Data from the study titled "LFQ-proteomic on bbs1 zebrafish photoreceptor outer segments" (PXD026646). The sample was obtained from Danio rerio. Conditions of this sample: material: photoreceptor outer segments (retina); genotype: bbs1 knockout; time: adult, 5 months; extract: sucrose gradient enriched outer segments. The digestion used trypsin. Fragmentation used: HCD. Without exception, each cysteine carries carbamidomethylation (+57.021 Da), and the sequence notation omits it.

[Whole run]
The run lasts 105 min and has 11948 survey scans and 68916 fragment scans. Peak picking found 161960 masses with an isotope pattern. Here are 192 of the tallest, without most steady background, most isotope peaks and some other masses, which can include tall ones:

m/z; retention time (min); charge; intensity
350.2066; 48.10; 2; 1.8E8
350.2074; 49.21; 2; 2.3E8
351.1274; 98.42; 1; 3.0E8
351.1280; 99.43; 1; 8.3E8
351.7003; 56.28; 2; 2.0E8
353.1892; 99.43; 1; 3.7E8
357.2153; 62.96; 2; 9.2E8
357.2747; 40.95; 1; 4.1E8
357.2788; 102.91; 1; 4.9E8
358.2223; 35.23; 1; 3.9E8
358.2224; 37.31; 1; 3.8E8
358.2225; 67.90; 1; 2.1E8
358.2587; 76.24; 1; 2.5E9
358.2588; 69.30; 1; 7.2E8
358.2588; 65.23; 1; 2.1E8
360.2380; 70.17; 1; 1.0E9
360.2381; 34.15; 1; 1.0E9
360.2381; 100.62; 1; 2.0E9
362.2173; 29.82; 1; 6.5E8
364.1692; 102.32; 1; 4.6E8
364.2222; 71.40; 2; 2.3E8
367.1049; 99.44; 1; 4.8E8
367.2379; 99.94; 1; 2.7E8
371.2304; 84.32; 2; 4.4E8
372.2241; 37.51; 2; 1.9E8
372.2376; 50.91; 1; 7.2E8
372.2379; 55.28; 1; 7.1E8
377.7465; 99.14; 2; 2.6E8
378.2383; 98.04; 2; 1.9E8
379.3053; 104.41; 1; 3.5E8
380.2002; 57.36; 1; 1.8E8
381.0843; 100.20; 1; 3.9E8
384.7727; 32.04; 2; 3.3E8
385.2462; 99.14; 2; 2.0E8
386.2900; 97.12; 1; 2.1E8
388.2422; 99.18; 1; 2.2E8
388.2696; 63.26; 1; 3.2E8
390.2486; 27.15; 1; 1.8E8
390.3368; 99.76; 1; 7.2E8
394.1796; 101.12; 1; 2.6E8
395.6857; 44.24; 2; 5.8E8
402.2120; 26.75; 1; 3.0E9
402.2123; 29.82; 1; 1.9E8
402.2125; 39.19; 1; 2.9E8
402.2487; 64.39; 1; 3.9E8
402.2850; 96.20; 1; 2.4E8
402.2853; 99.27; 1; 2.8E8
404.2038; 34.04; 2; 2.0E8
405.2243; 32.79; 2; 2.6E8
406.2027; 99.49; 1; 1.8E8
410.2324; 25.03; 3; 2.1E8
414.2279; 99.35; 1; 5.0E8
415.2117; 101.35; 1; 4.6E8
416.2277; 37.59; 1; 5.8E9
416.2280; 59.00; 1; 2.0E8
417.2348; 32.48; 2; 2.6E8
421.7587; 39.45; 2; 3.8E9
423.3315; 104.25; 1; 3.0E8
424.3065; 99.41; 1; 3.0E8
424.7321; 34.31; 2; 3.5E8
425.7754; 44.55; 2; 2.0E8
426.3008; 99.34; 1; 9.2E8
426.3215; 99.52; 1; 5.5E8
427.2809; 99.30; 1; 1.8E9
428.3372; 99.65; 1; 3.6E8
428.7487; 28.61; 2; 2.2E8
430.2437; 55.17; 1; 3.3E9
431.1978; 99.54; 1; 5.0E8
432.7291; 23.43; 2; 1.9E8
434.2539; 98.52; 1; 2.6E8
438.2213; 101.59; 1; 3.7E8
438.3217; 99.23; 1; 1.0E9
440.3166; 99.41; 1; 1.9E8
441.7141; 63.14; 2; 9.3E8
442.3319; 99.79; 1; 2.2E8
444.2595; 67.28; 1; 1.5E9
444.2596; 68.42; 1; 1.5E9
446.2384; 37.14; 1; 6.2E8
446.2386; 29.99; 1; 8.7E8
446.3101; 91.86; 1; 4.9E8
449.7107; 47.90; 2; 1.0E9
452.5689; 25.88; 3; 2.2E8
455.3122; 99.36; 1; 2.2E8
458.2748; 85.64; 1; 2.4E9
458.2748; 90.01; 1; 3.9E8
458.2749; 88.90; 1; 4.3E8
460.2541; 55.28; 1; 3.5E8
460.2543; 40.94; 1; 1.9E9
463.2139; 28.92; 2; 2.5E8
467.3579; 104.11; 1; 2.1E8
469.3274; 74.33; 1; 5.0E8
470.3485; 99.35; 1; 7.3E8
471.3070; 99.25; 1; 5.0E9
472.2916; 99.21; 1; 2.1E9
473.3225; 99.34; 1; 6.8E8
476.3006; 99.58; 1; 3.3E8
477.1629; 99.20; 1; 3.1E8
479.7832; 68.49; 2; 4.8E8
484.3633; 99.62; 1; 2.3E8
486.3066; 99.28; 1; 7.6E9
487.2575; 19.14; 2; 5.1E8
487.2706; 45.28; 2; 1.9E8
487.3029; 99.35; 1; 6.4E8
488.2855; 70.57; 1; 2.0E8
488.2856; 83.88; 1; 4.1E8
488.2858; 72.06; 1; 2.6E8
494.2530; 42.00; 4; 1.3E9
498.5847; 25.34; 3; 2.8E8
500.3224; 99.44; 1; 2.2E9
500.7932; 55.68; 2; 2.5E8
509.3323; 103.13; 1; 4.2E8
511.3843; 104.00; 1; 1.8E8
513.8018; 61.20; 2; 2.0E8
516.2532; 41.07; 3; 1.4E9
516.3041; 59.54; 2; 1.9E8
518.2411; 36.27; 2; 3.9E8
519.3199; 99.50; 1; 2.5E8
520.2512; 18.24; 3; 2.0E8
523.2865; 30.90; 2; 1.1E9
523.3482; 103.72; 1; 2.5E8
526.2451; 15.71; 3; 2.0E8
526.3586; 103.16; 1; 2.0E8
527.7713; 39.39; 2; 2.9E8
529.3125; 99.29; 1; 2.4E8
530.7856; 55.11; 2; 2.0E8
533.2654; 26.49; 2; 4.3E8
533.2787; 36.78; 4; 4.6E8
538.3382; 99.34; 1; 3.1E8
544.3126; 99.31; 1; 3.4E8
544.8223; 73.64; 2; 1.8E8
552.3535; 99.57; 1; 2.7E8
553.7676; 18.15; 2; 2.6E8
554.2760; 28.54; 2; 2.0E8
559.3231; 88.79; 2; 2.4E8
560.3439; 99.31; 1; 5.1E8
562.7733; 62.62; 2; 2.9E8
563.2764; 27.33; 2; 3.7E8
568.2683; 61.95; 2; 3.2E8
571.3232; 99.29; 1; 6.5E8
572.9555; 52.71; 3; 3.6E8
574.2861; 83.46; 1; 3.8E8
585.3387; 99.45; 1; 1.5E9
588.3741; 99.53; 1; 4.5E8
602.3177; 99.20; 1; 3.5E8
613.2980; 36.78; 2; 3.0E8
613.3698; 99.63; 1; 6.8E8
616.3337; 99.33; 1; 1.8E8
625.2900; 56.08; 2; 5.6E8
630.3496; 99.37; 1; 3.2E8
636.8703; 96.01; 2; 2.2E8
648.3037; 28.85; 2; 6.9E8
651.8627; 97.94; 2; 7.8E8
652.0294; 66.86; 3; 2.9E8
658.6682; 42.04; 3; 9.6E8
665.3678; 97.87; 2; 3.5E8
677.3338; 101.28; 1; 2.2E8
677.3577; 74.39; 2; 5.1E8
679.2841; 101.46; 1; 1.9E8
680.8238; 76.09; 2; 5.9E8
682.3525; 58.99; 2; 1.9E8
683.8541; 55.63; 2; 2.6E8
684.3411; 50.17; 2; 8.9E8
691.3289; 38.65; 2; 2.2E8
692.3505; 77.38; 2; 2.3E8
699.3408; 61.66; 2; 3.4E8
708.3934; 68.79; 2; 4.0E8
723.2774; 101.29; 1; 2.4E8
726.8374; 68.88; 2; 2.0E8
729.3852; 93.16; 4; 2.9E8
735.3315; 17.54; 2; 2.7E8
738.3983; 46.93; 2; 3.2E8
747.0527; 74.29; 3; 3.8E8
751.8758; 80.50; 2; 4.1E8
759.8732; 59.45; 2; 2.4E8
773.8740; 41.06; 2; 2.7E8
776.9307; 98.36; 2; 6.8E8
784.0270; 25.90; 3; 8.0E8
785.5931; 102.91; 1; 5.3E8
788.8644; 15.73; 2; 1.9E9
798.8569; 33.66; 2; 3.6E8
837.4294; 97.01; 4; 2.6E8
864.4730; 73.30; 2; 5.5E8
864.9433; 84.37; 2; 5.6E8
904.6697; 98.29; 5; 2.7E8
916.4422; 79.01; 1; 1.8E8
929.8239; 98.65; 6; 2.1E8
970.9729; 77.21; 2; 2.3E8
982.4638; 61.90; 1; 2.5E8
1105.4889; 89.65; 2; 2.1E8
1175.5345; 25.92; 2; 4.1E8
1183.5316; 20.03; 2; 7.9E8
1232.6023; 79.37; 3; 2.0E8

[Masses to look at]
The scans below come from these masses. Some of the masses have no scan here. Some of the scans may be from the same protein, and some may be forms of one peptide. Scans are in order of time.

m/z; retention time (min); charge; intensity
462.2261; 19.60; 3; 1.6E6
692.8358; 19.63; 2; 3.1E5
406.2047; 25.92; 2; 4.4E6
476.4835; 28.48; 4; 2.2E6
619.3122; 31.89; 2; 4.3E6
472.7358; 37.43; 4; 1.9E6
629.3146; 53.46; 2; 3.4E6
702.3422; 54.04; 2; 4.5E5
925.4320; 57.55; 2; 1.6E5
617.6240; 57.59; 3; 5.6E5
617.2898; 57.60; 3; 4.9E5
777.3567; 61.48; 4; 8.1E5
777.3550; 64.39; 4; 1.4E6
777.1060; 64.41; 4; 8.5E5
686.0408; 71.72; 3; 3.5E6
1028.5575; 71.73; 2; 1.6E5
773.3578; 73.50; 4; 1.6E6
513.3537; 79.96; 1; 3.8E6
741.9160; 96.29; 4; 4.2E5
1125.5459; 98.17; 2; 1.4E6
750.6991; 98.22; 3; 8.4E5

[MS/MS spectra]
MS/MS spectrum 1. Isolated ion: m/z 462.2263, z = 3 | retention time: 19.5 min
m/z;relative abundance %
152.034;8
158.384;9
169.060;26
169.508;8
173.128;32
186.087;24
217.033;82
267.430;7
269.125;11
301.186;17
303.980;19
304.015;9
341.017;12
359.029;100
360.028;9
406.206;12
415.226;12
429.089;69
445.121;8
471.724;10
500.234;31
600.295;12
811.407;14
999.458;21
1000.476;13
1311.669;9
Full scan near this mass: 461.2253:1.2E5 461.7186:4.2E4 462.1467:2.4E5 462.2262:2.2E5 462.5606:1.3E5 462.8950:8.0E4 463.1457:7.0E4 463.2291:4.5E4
Candidates: {"GQTVGMGTTHNPGK": "highly likely, 90%"}
Protein: Villin-1 (vil1, F1QVU3)
Peaks accounted for: b2-NH3+ 169.060; b2+ 186.087; b3-H2O+ 269.125; y3+ 301.186; y8++ 406.206; y4+ 415.226; y9++ 471.724; y10++ 500.234; y12++ 600.295; y8+ 811.407; y10+ 999.458

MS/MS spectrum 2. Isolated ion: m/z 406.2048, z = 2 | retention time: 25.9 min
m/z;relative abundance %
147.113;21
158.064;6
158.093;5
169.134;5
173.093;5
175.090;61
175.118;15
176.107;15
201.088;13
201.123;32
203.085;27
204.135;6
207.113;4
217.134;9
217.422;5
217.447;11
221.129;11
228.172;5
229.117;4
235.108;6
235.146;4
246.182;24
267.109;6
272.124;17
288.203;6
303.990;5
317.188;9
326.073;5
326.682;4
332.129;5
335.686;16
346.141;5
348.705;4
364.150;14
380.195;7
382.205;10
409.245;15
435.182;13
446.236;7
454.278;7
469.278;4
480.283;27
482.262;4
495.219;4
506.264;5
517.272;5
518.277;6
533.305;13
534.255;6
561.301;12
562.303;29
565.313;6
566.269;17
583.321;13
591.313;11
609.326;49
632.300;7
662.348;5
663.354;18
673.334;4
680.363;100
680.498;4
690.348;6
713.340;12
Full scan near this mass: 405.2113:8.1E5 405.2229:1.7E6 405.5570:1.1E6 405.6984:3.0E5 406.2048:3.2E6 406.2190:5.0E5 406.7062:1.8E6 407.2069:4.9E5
Candidates: {"MAEAYVK": "almost certain, 99%"}
Protein: Villin-1 (vil1, F1QVU3)
Peaks accounted for: y1+ 147.113; int. AE-CO 173.093; a2+ 175.090; int. AE 201.088; b2+ 203.085; int. AY-CO 207.113; y2-H2O+ 228.172; int. AY 235.108; y2+ 246.182; int. AEA 272.124; b3+ 332.129; int. EAY-H2O 346.141; int. EAY 364.150; y3+ 409.245; y4+ 480.283; y5-H2O+ 591.313; y5+ 609.326; y6-H2O+ 662.348; y6+ 680.363

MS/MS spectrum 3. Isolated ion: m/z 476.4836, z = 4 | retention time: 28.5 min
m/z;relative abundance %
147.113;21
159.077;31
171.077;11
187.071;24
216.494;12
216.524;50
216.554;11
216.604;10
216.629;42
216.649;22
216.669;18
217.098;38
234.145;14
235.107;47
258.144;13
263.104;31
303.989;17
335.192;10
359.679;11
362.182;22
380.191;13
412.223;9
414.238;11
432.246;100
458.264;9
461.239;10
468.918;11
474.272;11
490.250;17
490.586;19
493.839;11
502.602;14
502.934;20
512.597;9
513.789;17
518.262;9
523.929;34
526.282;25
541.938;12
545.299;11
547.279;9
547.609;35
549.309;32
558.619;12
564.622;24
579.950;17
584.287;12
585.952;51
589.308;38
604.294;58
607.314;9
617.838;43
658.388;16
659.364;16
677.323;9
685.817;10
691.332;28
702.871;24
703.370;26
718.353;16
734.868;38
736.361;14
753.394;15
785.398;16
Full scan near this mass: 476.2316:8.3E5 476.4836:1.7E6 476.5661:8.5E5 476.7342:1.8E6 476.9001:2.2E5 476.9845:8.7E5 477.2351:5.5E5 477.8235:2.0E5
Candidates: {"FDATSM(ox)HARPDIAAQQK": "almost certain, 99%"}
Protein: Villin-1 (vil1, F1QVU3)
Peaks accounted for: y1+ 147.113; a2+ 235.107; y2-NH3+ 258.144; b2+ 263.104; y11+++ 412.223; y12+++ 461.239; y4+ 474.272; y13+++ 490.250; y13+++ isotope 490.586; y9++ 513.789; y14+++ 523.929; y5+ 545.299; y15+++ 547.609; y10++ 549.309; y16+++ 585.952; y11++ 617.838; y6+ 658.388; y13-CH4SO++ 702.871; y13-CH4SO++ isotope 703.370; y13++ 734.868; y14-CH4SO++ 753.394; y14++ 785.398

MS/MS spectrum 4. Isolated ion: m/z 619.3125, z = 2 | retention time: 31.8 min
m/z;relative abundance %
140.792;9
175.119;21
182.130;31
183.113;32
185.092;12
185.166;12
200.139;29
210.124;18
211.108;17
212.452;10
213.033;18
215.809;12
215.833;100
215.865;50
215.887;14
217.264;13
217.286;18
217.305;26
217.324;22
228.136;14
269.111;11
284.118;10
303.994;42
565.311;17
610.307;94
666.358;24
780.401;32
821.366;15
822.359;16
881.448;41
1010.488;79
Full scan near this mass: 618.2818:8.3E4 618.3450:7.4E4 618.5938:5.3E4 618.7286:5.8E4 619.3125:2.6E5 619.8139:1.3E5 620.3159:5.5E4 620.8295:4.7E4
Candidates: {"QVETNTYNIR": "almost certain, 99%"}
Protein: Villin-1 (vil1, F1QVU3)
Peaks accounted for: y1+ 175.119; a2+ 200.139; b2-H2O+ 210.124; b2-NH3+ 211.108; b2+ 228.136; y4+ 565.311; p-H2O++ 610.307; y5+ 666.358; y6+ 780.401; y7+ 881.448; y8+ 1010.488

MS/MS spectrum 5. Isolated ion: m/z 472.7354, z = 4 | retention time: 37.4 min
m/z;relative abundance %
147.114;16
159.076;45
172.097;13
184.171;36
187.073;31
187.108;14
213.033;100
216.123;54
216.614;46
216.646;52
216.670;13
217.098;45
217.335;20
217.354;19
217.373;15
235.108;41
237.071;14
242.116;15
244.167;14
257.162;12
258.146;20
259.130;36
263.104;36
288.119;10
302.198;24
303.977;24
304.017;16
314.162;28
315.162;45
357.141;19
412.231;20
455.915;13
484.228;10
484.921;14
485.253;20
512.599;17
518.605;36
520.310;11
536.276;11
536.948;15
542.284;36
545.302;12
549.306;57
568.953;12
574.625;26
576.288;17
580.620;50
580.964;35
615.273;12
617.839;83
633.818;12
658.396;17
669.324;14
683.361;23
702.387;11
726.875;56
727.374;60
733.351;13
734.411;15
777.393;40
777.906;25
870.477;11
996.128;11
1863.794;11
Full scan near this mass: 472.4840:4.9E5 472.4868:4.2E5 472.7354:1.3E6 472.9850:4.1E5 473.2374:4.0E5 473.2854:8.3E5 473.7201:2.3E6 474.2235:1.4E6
Candidates: {"FDATSMHARPDIAAQQK selected as M+1": "almost certain, 99%"}
Protein: Villin-1 (vil1, F1QVU3)
Peaks accounted for: y1+ 147.114; a2+ 235.108; y2-H2O+ 257.162; y2-NH3+ 258.146; b2+ 263.104; int. DAT 288.119; y11+++ 412.231; y12+++ 455.915; y13+++ 484.921; y13+++ isotope 485.253; y14+++ 518.605; y15+++ 542.284; y5+ 545.302; y10++ 549.306; y16+++ 580.620; b11++ 615.273; y11++ 617.839; y6+ 658.396; y12++ 683.361; y13++ 726.875; y13++ isotope 727.374; y14++ 777.393; y8+ 870.477

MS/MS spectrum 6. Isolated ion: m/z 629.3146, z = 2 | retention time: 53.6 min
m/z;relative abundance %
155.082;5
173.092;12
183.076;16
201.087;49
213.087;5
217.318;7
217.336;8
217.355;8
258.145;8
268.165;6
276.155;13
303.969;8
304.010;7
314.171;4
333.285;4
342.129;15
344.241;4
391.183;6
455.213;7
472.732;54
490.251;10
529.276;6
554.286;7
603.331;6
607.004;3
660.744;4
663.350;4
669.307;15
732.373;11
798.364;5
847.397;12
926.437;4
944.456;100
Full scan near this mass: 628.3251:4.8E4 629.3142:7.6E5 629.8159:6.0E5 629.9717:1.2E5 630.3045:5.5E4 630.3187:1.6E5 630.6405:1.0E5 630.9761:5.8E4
Candidates: {"EAIPDEIVDEK": "almost certain, 99%"}
Protein: Villin-1 (vil1, F1QVU3)
Peaks accounted for: a2+ 173.092; b2-H2O+ 183.076; b2+ 201.087; int. PD 213.087; y2-H2O+ 258.145; y2+ 276.155; b3+ 314.171; int. PDE 342.129; y3+ 391.183; int. IPDE 455.213; y8++ 472.732; y4+ 490.251; y9++ 529.276; int. PDEIV 554.286; y5+ 603.331; int. PDEIVD 669.307; y6+ 732.373; y7+ 847.397; y8-H2O+ 926.437; y8+ 944.456

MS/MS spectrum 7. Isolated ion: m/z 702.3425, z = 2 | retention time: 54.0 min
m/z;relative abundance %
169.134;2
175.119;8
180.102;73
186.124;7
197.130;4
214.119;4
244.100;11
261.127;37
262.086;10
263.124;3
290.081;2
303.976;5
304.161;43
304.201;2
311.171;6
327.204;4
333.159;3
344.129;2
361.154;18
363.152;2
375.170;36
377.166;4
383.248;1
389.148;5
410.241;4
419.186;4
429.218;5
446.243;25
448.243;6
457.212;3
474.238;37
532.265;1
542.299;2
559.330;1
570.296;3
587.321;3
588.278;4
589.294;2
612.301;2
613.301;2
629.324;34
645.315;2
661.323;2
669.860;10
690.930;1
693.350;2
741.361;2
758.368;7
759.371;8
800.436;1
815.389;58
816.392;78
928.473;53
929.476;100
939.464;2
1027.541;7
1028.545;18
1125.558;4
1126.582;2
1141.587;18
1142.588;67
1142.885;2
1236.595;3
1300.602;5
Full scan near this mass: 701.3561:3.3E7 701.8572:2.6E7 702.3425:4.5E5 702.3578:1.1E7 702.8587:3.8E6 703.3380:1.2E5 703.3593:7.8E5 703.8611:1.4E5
Candidates: unknown

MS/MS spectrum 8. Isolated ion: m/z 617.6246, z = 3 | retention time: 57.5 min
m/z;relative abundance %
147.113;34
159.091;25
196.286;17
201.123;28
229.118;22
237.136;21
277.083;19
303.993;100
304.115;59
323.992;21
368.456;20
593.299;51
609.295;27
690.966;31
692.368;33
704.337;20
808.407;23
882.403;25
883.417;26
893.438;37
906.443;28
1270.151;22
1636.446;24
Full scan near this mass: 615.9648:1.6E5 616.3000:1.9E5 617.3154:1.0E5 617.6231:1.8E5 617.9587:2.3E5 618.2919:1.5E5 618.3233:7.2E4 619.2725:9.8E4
Candidates: {"HVVAGEVEM(ox)SWNSFNK selected as M+1": "highly likely, 90%"}
Protein: Villin-1 (vil1, F1QVU3)
Peaks accounted for: y1+ 147.113; W immonium 159.091; b2+ 237.136; b6+ 593.299; y5+ 609.295; b7+ 692.368; y7+ 882.403

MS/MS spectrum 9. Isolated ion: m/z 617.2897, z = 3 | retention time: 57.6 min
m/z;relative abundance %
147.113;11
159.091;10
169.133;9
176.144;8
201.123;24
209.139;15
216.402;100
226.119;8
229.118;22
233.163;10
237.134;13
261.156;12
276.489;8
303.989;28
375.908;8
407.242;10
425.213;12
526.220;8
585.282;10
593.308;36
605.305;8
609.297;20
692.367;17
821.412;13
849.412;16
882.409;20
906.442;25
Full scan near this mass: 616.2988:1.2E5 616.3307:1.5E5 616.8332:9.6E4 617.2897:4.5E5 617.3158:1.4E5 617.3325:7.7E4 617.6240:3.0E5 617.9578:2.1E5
Candidates: {"HVVAGEVEM(ox)SWNSFNK": "almost certain, 99%"}
Protein: Villin-1 (vil1, F1QVU3)
Peaks accounted for: y1+ 147.113; W immonium 159.091; a2+ 209.139; b2+ 237.134; y2+ 261.156; b4+ 407.242; b6+ 593.308; y5+ 609.297; b7+ 692.367; b8+ 821.412; y7+ 882.409

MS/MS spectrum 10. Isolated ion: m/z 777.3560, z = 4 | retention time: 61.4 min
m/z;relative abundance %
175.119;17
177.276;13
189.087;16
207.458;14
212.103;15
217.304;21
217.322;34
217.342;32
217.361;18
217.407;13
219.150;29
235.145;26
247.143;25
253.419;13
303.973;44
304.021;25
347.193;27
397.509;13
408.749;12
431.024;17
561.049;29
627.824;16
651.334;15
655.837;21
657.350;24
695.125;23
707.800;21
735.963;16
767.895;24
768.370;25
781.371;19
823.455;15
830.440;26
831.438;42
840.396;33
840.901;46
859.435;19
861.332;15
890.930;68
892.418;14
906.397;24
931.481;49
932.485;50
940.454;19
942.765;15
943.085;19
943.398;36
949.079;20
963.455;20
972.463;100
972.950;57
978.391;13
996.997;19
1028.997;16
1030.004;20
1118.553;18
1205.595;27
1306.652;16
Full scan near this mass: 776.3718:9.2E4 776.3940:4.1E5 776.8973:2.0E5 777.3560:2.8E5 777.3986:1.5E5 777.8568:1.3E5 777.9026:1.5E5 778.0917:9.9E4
Candidates: {"STSQDEMGAAAIYTTQM(ox)DDHLGGVAVQHR selected as M+1": "highly likely, 90%"}
Protein: Villin-1 (vil1, F1QVU3)
Peaks accounted for: y1+ 175.119; b2+ 189.087; y14-NH3++ 781.371; y8+ 823.455; y15++ 840.396; y15++ isotope 840.901; y16++ 890.930; y17-CH4SO++ 940.454; y17-H2O++ 963.455; y17++ 972.463; b10+ 978.391; y18-CH4SO++ 996.997; y18++ 1028.997

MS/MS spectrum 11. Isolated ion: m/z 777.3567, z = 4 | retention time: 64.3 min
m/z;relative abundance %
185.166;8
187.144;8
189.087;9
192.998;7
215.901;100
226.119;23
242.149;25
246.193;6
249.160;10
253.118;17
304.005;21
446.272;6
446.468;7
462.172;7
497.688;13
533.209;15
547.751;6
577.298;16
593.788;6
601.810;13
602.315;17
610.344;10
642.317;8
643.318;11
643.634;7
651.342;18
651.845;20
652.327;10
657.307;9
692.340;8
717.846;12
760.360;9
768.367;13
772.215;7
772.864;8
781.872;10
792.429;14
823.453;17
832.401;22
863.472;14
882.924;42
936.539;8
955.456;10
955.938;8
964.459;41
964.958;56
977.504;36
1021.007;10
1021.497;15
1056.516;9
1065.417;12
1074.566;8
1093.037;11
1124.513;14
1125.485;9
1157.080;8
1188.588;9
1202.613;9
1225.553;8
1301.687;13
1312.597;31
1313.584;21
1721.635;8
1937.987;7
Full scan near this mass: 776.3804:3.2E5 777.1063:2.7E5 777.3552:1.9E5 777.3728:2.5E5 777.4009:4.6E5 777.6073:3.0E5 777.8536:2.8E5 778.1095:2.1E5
Candidates: {"STSQDEM(ox)GAAAIYTTQMDDHLGGVAVQHR selected as M+1": "highly likely, 90%"}
Protein: Villin-1 (vil1, F1QVU3)
Peaks accounted for: b2+ 189.087; y5+ 610.344; y12++ 652.327; y13++ 717.846; y14++ 781.872; y8+ 823.453; y15++ 832.401; y16++ 882.924; y9+ 936.539; y17-H2O++ 955.456; y17-NH3++ 955.938; y17++ 964.459; y17++ isotope 964.958; y18++ 1021.007; y19++ 1056.516; b11+ 1065.417

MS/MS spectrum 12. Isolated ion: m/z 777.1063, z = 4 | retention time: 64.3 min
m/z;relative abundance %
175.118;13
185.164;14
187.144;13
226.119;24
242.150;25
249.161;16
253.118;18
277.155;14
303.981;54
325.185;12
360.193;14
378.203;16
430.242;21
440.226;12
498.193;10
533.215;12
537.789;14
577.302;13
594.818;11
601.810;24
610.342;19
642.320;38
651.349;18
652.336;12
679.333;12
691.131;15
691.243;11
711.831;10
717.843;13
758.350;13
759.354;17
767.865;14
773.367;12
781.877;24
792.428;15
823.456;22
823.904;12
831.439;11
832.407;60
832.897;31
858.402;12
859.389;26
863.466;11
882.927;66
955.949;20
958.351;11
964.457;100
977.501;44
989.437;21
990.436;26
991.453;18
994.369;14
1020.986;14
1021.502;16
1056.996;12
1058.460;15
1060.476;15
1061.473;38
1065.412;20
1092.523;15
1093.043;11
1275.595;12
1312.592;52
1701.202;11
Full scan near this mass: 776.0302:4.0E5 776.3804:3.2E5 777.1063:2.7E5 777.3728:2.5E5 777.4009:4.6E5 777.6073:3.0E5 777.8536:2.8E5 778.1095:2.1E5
Candidates: {"STSQDEM(ox)GAAAIYTTQMDDHLGGVAVQHR": "highly likely, 90%"}
Protein: Villin-1 (vil1, F1QVU3)
Peaks accounted for: y1+ 175.118; y11++ 594.818; y5+ 610.342; y12++ 652.336; y13++ 717.843; y14-NH3++ 773.367; y14++ 781.877; y8+ 823.456; y15-NH3++ 823.904; y15++ 832.407; y16++ 882.927; y17-NH3++ 955.949; y17++ 964.457; b10+ 994.369; y18++ 1020.986; b11+ 1065.412
Likely also present: LYTLAMTDPDAPSR (2+), giving b2+ 277.155; b3+ 378.203; y4+ 430.242; y6+ 642.320; y9+ 989.437; y10+ 1060.476

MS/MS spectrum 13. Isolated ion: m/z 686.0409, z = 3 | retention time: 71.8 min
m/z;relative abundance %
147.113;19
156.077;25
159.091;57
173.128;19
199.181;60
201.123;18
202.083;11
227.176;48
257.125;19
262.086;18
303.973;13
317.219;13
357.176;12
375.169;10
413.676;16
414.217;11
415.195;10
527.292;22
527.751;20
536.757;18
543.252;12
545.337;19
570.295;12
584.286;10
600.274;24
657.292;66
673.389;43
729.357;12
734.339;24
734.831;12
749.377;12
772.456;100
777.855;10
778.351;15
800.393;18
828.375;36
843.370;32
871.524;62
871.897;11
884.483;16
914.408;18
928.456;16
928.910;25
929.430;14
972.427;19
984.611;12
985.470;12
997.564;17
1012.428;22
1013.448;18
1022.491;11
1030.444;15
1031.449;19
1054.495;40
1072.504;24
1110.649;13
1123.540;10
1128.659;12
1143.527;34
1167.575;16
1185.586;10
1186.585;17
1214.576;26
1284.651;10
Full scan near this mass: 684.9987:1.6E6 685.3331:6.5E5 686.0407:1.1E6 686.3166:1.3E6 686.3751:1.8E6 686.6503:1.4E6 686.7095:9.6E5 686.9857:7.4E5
Candidates: {"LYHISDAQGSLVVQEVAVK": "almost certain, 99%"}
Protein: Villin-1 (vil1, F1QVU3)
Peaks accounted for: y1+ 147.113; int. AQG 257.125; y3+ 317.219; int. VQE 357.176; b3+ 414.217; b4+ 527.292; b10-H2O++ 527.751; b10++ 536.757; y5+ 545.337; b11-H2O++ 584.286; y6+ 673.389; b6+ 729.357; y7+ 772.456; b7+ 800.393; y8+ 871.524; b8+ 928.456; y9+ 984.611; b9+ 985.470; b10-H2O+ 1054.495; b10+ 1072.504; y11-H2O+ 1110.649; y11+ 1128.659; b11-H2O+ 1167.575; b11+ 1185.586; b12+ 1284.651

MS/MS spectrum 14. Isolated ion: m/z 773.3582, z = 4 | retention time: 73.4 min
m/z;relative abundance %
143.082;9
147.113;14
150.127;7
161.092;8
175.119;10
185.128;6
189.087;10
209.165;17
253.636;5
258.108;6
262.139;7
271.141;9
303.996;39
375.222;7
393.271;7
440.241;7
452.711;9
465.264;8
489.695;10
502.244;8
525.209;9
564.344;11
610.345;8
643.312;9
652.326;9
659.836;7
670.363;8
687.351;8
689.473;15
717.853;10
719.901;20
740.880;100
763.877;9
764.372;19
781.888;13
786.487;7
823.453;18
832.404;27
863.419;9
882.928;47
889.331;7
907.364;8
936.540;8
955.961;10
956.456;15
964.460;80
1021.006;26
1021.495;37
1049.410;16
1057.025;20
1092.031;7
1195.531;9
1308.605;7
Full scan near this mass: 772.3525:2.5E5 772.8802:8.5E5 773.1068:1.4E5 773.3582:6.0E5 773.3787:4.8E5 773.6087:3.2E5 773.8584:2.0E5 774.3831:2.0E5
Candidates: {"STSQDEMGAAAIYTTQMDDHLGGVAVQHR selected as M+1": "almost certain, 99%"}
Protein: Villin-1 (vil1, F1QVU3)
Peaks accounted for: int. AA 143.082; a2+ 161.092; y1+ 175.119; int. AI 185.128; b2+ 189.087; b3-H2O+ 258.108; int. GAAA 271.141; y3+ 440.241; y5+ 610.345; y17+++ 643.312; y12++ 652.326; y13++ 717.853; y14++ 781.888; y8+ 823.453; y15++ 832.404; y16++ 882.928; b9-H2O+ 889.331; b9+ 907.364; y9+ 936.540; y17-NH3++ 955.961; y17-NH3++ isotope 956.456; y17++ 964.460; y18++ 1021.006; b11+ 1049.410; y20++ 1092.031

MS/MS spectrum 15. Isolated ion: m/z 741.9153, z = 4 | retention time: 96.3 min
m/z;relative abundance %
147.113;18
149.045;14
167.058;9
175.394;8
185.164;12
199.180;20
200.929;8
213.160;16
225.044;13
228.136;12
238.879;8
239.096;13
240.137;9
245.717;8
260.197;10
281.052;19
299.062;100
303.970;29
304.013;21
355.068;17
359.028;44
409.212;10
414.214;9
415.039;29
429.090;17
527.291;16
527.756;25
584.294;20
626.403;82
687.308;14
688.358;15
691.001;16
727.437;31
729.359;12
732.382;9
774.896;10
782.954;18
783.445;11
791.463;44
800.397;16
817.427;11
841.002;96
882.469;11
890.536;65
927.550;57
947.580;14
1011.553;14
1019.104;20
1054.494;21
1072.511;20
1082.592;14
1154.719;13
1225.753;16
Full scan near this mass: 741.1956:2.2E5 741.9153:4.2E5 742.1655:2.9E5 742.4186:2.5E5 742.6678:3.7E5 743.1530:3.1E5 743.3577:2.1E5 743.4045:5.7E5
Against scan 13, the neutral mass is about 908.53 Da heavier. The peaks in common include scan 13's b3+, b6+, b7+, b10+ and y1+. Shifted by that mass: scan 13's y3+ to 1225.753 (y11+ here).
Candidates: {"LYHISDAQGSLVVQEVAVKPLTQDLLK": "almost certain, 99%"}
Protein: Villin-1 (vil1, F1QVU3)
Peaks accounted for: y1+ 147.113; int. LV-CO 185.164; int. LV 213.160; int. VQ 228.136; y2+ 260.197; b3+ 414.214; b10-H2O++ 527.756; b11-H2O++ 584.294; y13++ 727.437; b6+ 729.359; y14-NH3++ 782.954; y14++ 791.463; b7+ 800.397; y15++ 841.002; y16++ 890.536; y8+ 927.550; y19++ 1019.104; b10-H2O+ 1054.494; b10+ 1072.511; y10+ 1154.719; y11+ 1225.753

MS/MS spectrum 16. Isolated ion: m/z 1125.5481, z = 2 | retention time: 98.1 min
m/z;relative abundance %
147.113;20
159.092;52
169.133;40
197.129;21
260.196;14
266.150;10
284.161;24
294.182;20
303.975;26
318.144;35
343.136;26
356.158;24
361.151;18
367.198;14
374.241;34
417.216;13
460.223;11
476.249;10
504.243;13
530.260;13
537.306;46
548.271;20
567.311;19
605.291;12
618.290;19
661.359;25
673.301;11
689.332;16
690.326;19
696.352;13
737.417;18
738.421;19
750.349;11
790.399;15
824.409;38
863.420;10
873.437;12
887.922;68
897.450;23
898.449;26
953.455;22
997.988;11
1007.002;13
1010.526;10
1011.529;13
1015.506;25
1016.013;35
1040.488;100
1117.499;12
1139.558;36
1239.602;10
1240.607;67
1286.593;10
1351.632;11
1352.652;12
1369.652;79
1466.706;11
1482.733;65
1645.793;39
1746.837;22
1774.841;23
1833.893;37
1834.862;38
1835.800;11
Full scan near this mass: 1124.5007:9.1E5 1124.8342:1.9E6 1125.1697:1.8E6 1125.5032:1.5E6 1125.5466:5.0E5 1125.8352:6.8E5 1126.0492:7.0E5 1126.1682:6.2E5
Candidates: {"GYPVSTYIETVSEGAESSVFK": "almost certain, 99%"}
Protein: Villin-1 (vil1, F1QVU3)
Peaks accounted for: y1+ 147.113; int. PV-CO 169.133; int. PV 197.129; int. PVS-H2O 266.150; int. PVS 284.161; y2+ 294.182; b3+ 318.144; b4+ 417.216; a5+ 476.249; b5+ 504.243; int. PVSTY 548.271; y5+ 567.311; b6+ 605.291; int. PVSTYI 661.359; y6+ 696.352; b7-H2O+ 750.349; y8+ 824.409; b8-H2O+ 863.420; y9+ 953.455; y19-NH3++ 1007.002; y19++ 1015.506; y19++ isotope 1016.013; y10+ 1040.488; y11+ 1139.558; y12+ 1240.607; y13-H2O+ 1351.632; y13+ 1369.652; y14+ 1482.733; y15+ 1645.793; y16+ 1746.837; y17+ 1833.893

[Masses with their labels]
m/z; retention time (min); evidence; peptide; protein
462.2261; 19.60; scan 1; GQTVGMGTTHNPGK; vil1
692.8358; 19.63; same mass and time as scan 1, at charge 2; GQTVGMGTTHNPGK; vil1
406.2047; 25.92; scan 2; MAEAYVK; vil1
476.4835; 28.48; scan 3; FDATSM(ox)HARPDIAAQQK; vil1
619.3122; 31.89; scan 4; QVETNTYNIR; vil1
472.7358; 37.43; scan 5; FDATSMHARPDIAAQQK selected as M+1; vil1
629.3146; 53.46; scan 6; EAIPDEIVDEK; vil1
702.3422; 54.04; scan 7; no label; -
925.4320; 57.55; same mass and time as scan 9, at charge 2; HVVAGEVEM(ox)SWNSFNK; vil1
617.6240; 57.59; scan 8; HVVAGEVEM(ox)SWNSFNK selected as M+1; vil1
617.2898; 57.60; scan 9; HVVAGEVEM(ox)SWNSFNK; vil1
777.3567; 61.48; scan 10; STSQDEMGAAAIYTTQM(ox)DDHLGGVAVQHR selected as M+1; vil1
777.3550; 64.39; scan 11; STSQDEM(ox)GAAAIYTTQMDDHLGGVAVQHR selected as M+1; vil1
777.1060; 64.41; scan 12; STSQDEM(ox)GAAAIYTTQMDDHLGGVAVQHR; vil1
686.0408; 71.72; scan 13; LYHISDAQGSLVVQEVAVK; vil1
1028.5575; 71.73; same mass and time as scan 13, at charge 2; LYHISDAQGSLVVQEVAVK; vil1
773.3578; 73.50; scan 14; STSQDEMGAAAIYTTQMDDHLGGVAVQHR selected as M+1; vil1
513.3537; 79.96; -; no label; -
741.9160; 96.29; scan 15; LYHISDAQGSLVVQEVAVKPLTQDLLK; vil1
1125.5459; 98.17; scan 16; GYPVSTYIETVSEGAESSVFK; vil1
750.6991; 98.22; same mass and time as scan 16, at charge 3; GYPVSTYIETVSEGAESSVFK; vil1

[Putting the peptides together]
- Scans 1, 2, 3, 4, 5, 6, 8, 9, 10, 11, 12, 13, 14, 15 and 16: 10 peptides of Villin-1 (vil1, F1QVU3). These scans cover residues 70-98, 129-138, 148-163, 240-250, 257-283, 316-322, 325-345, 355-368 and 377-393 of its 834 residues.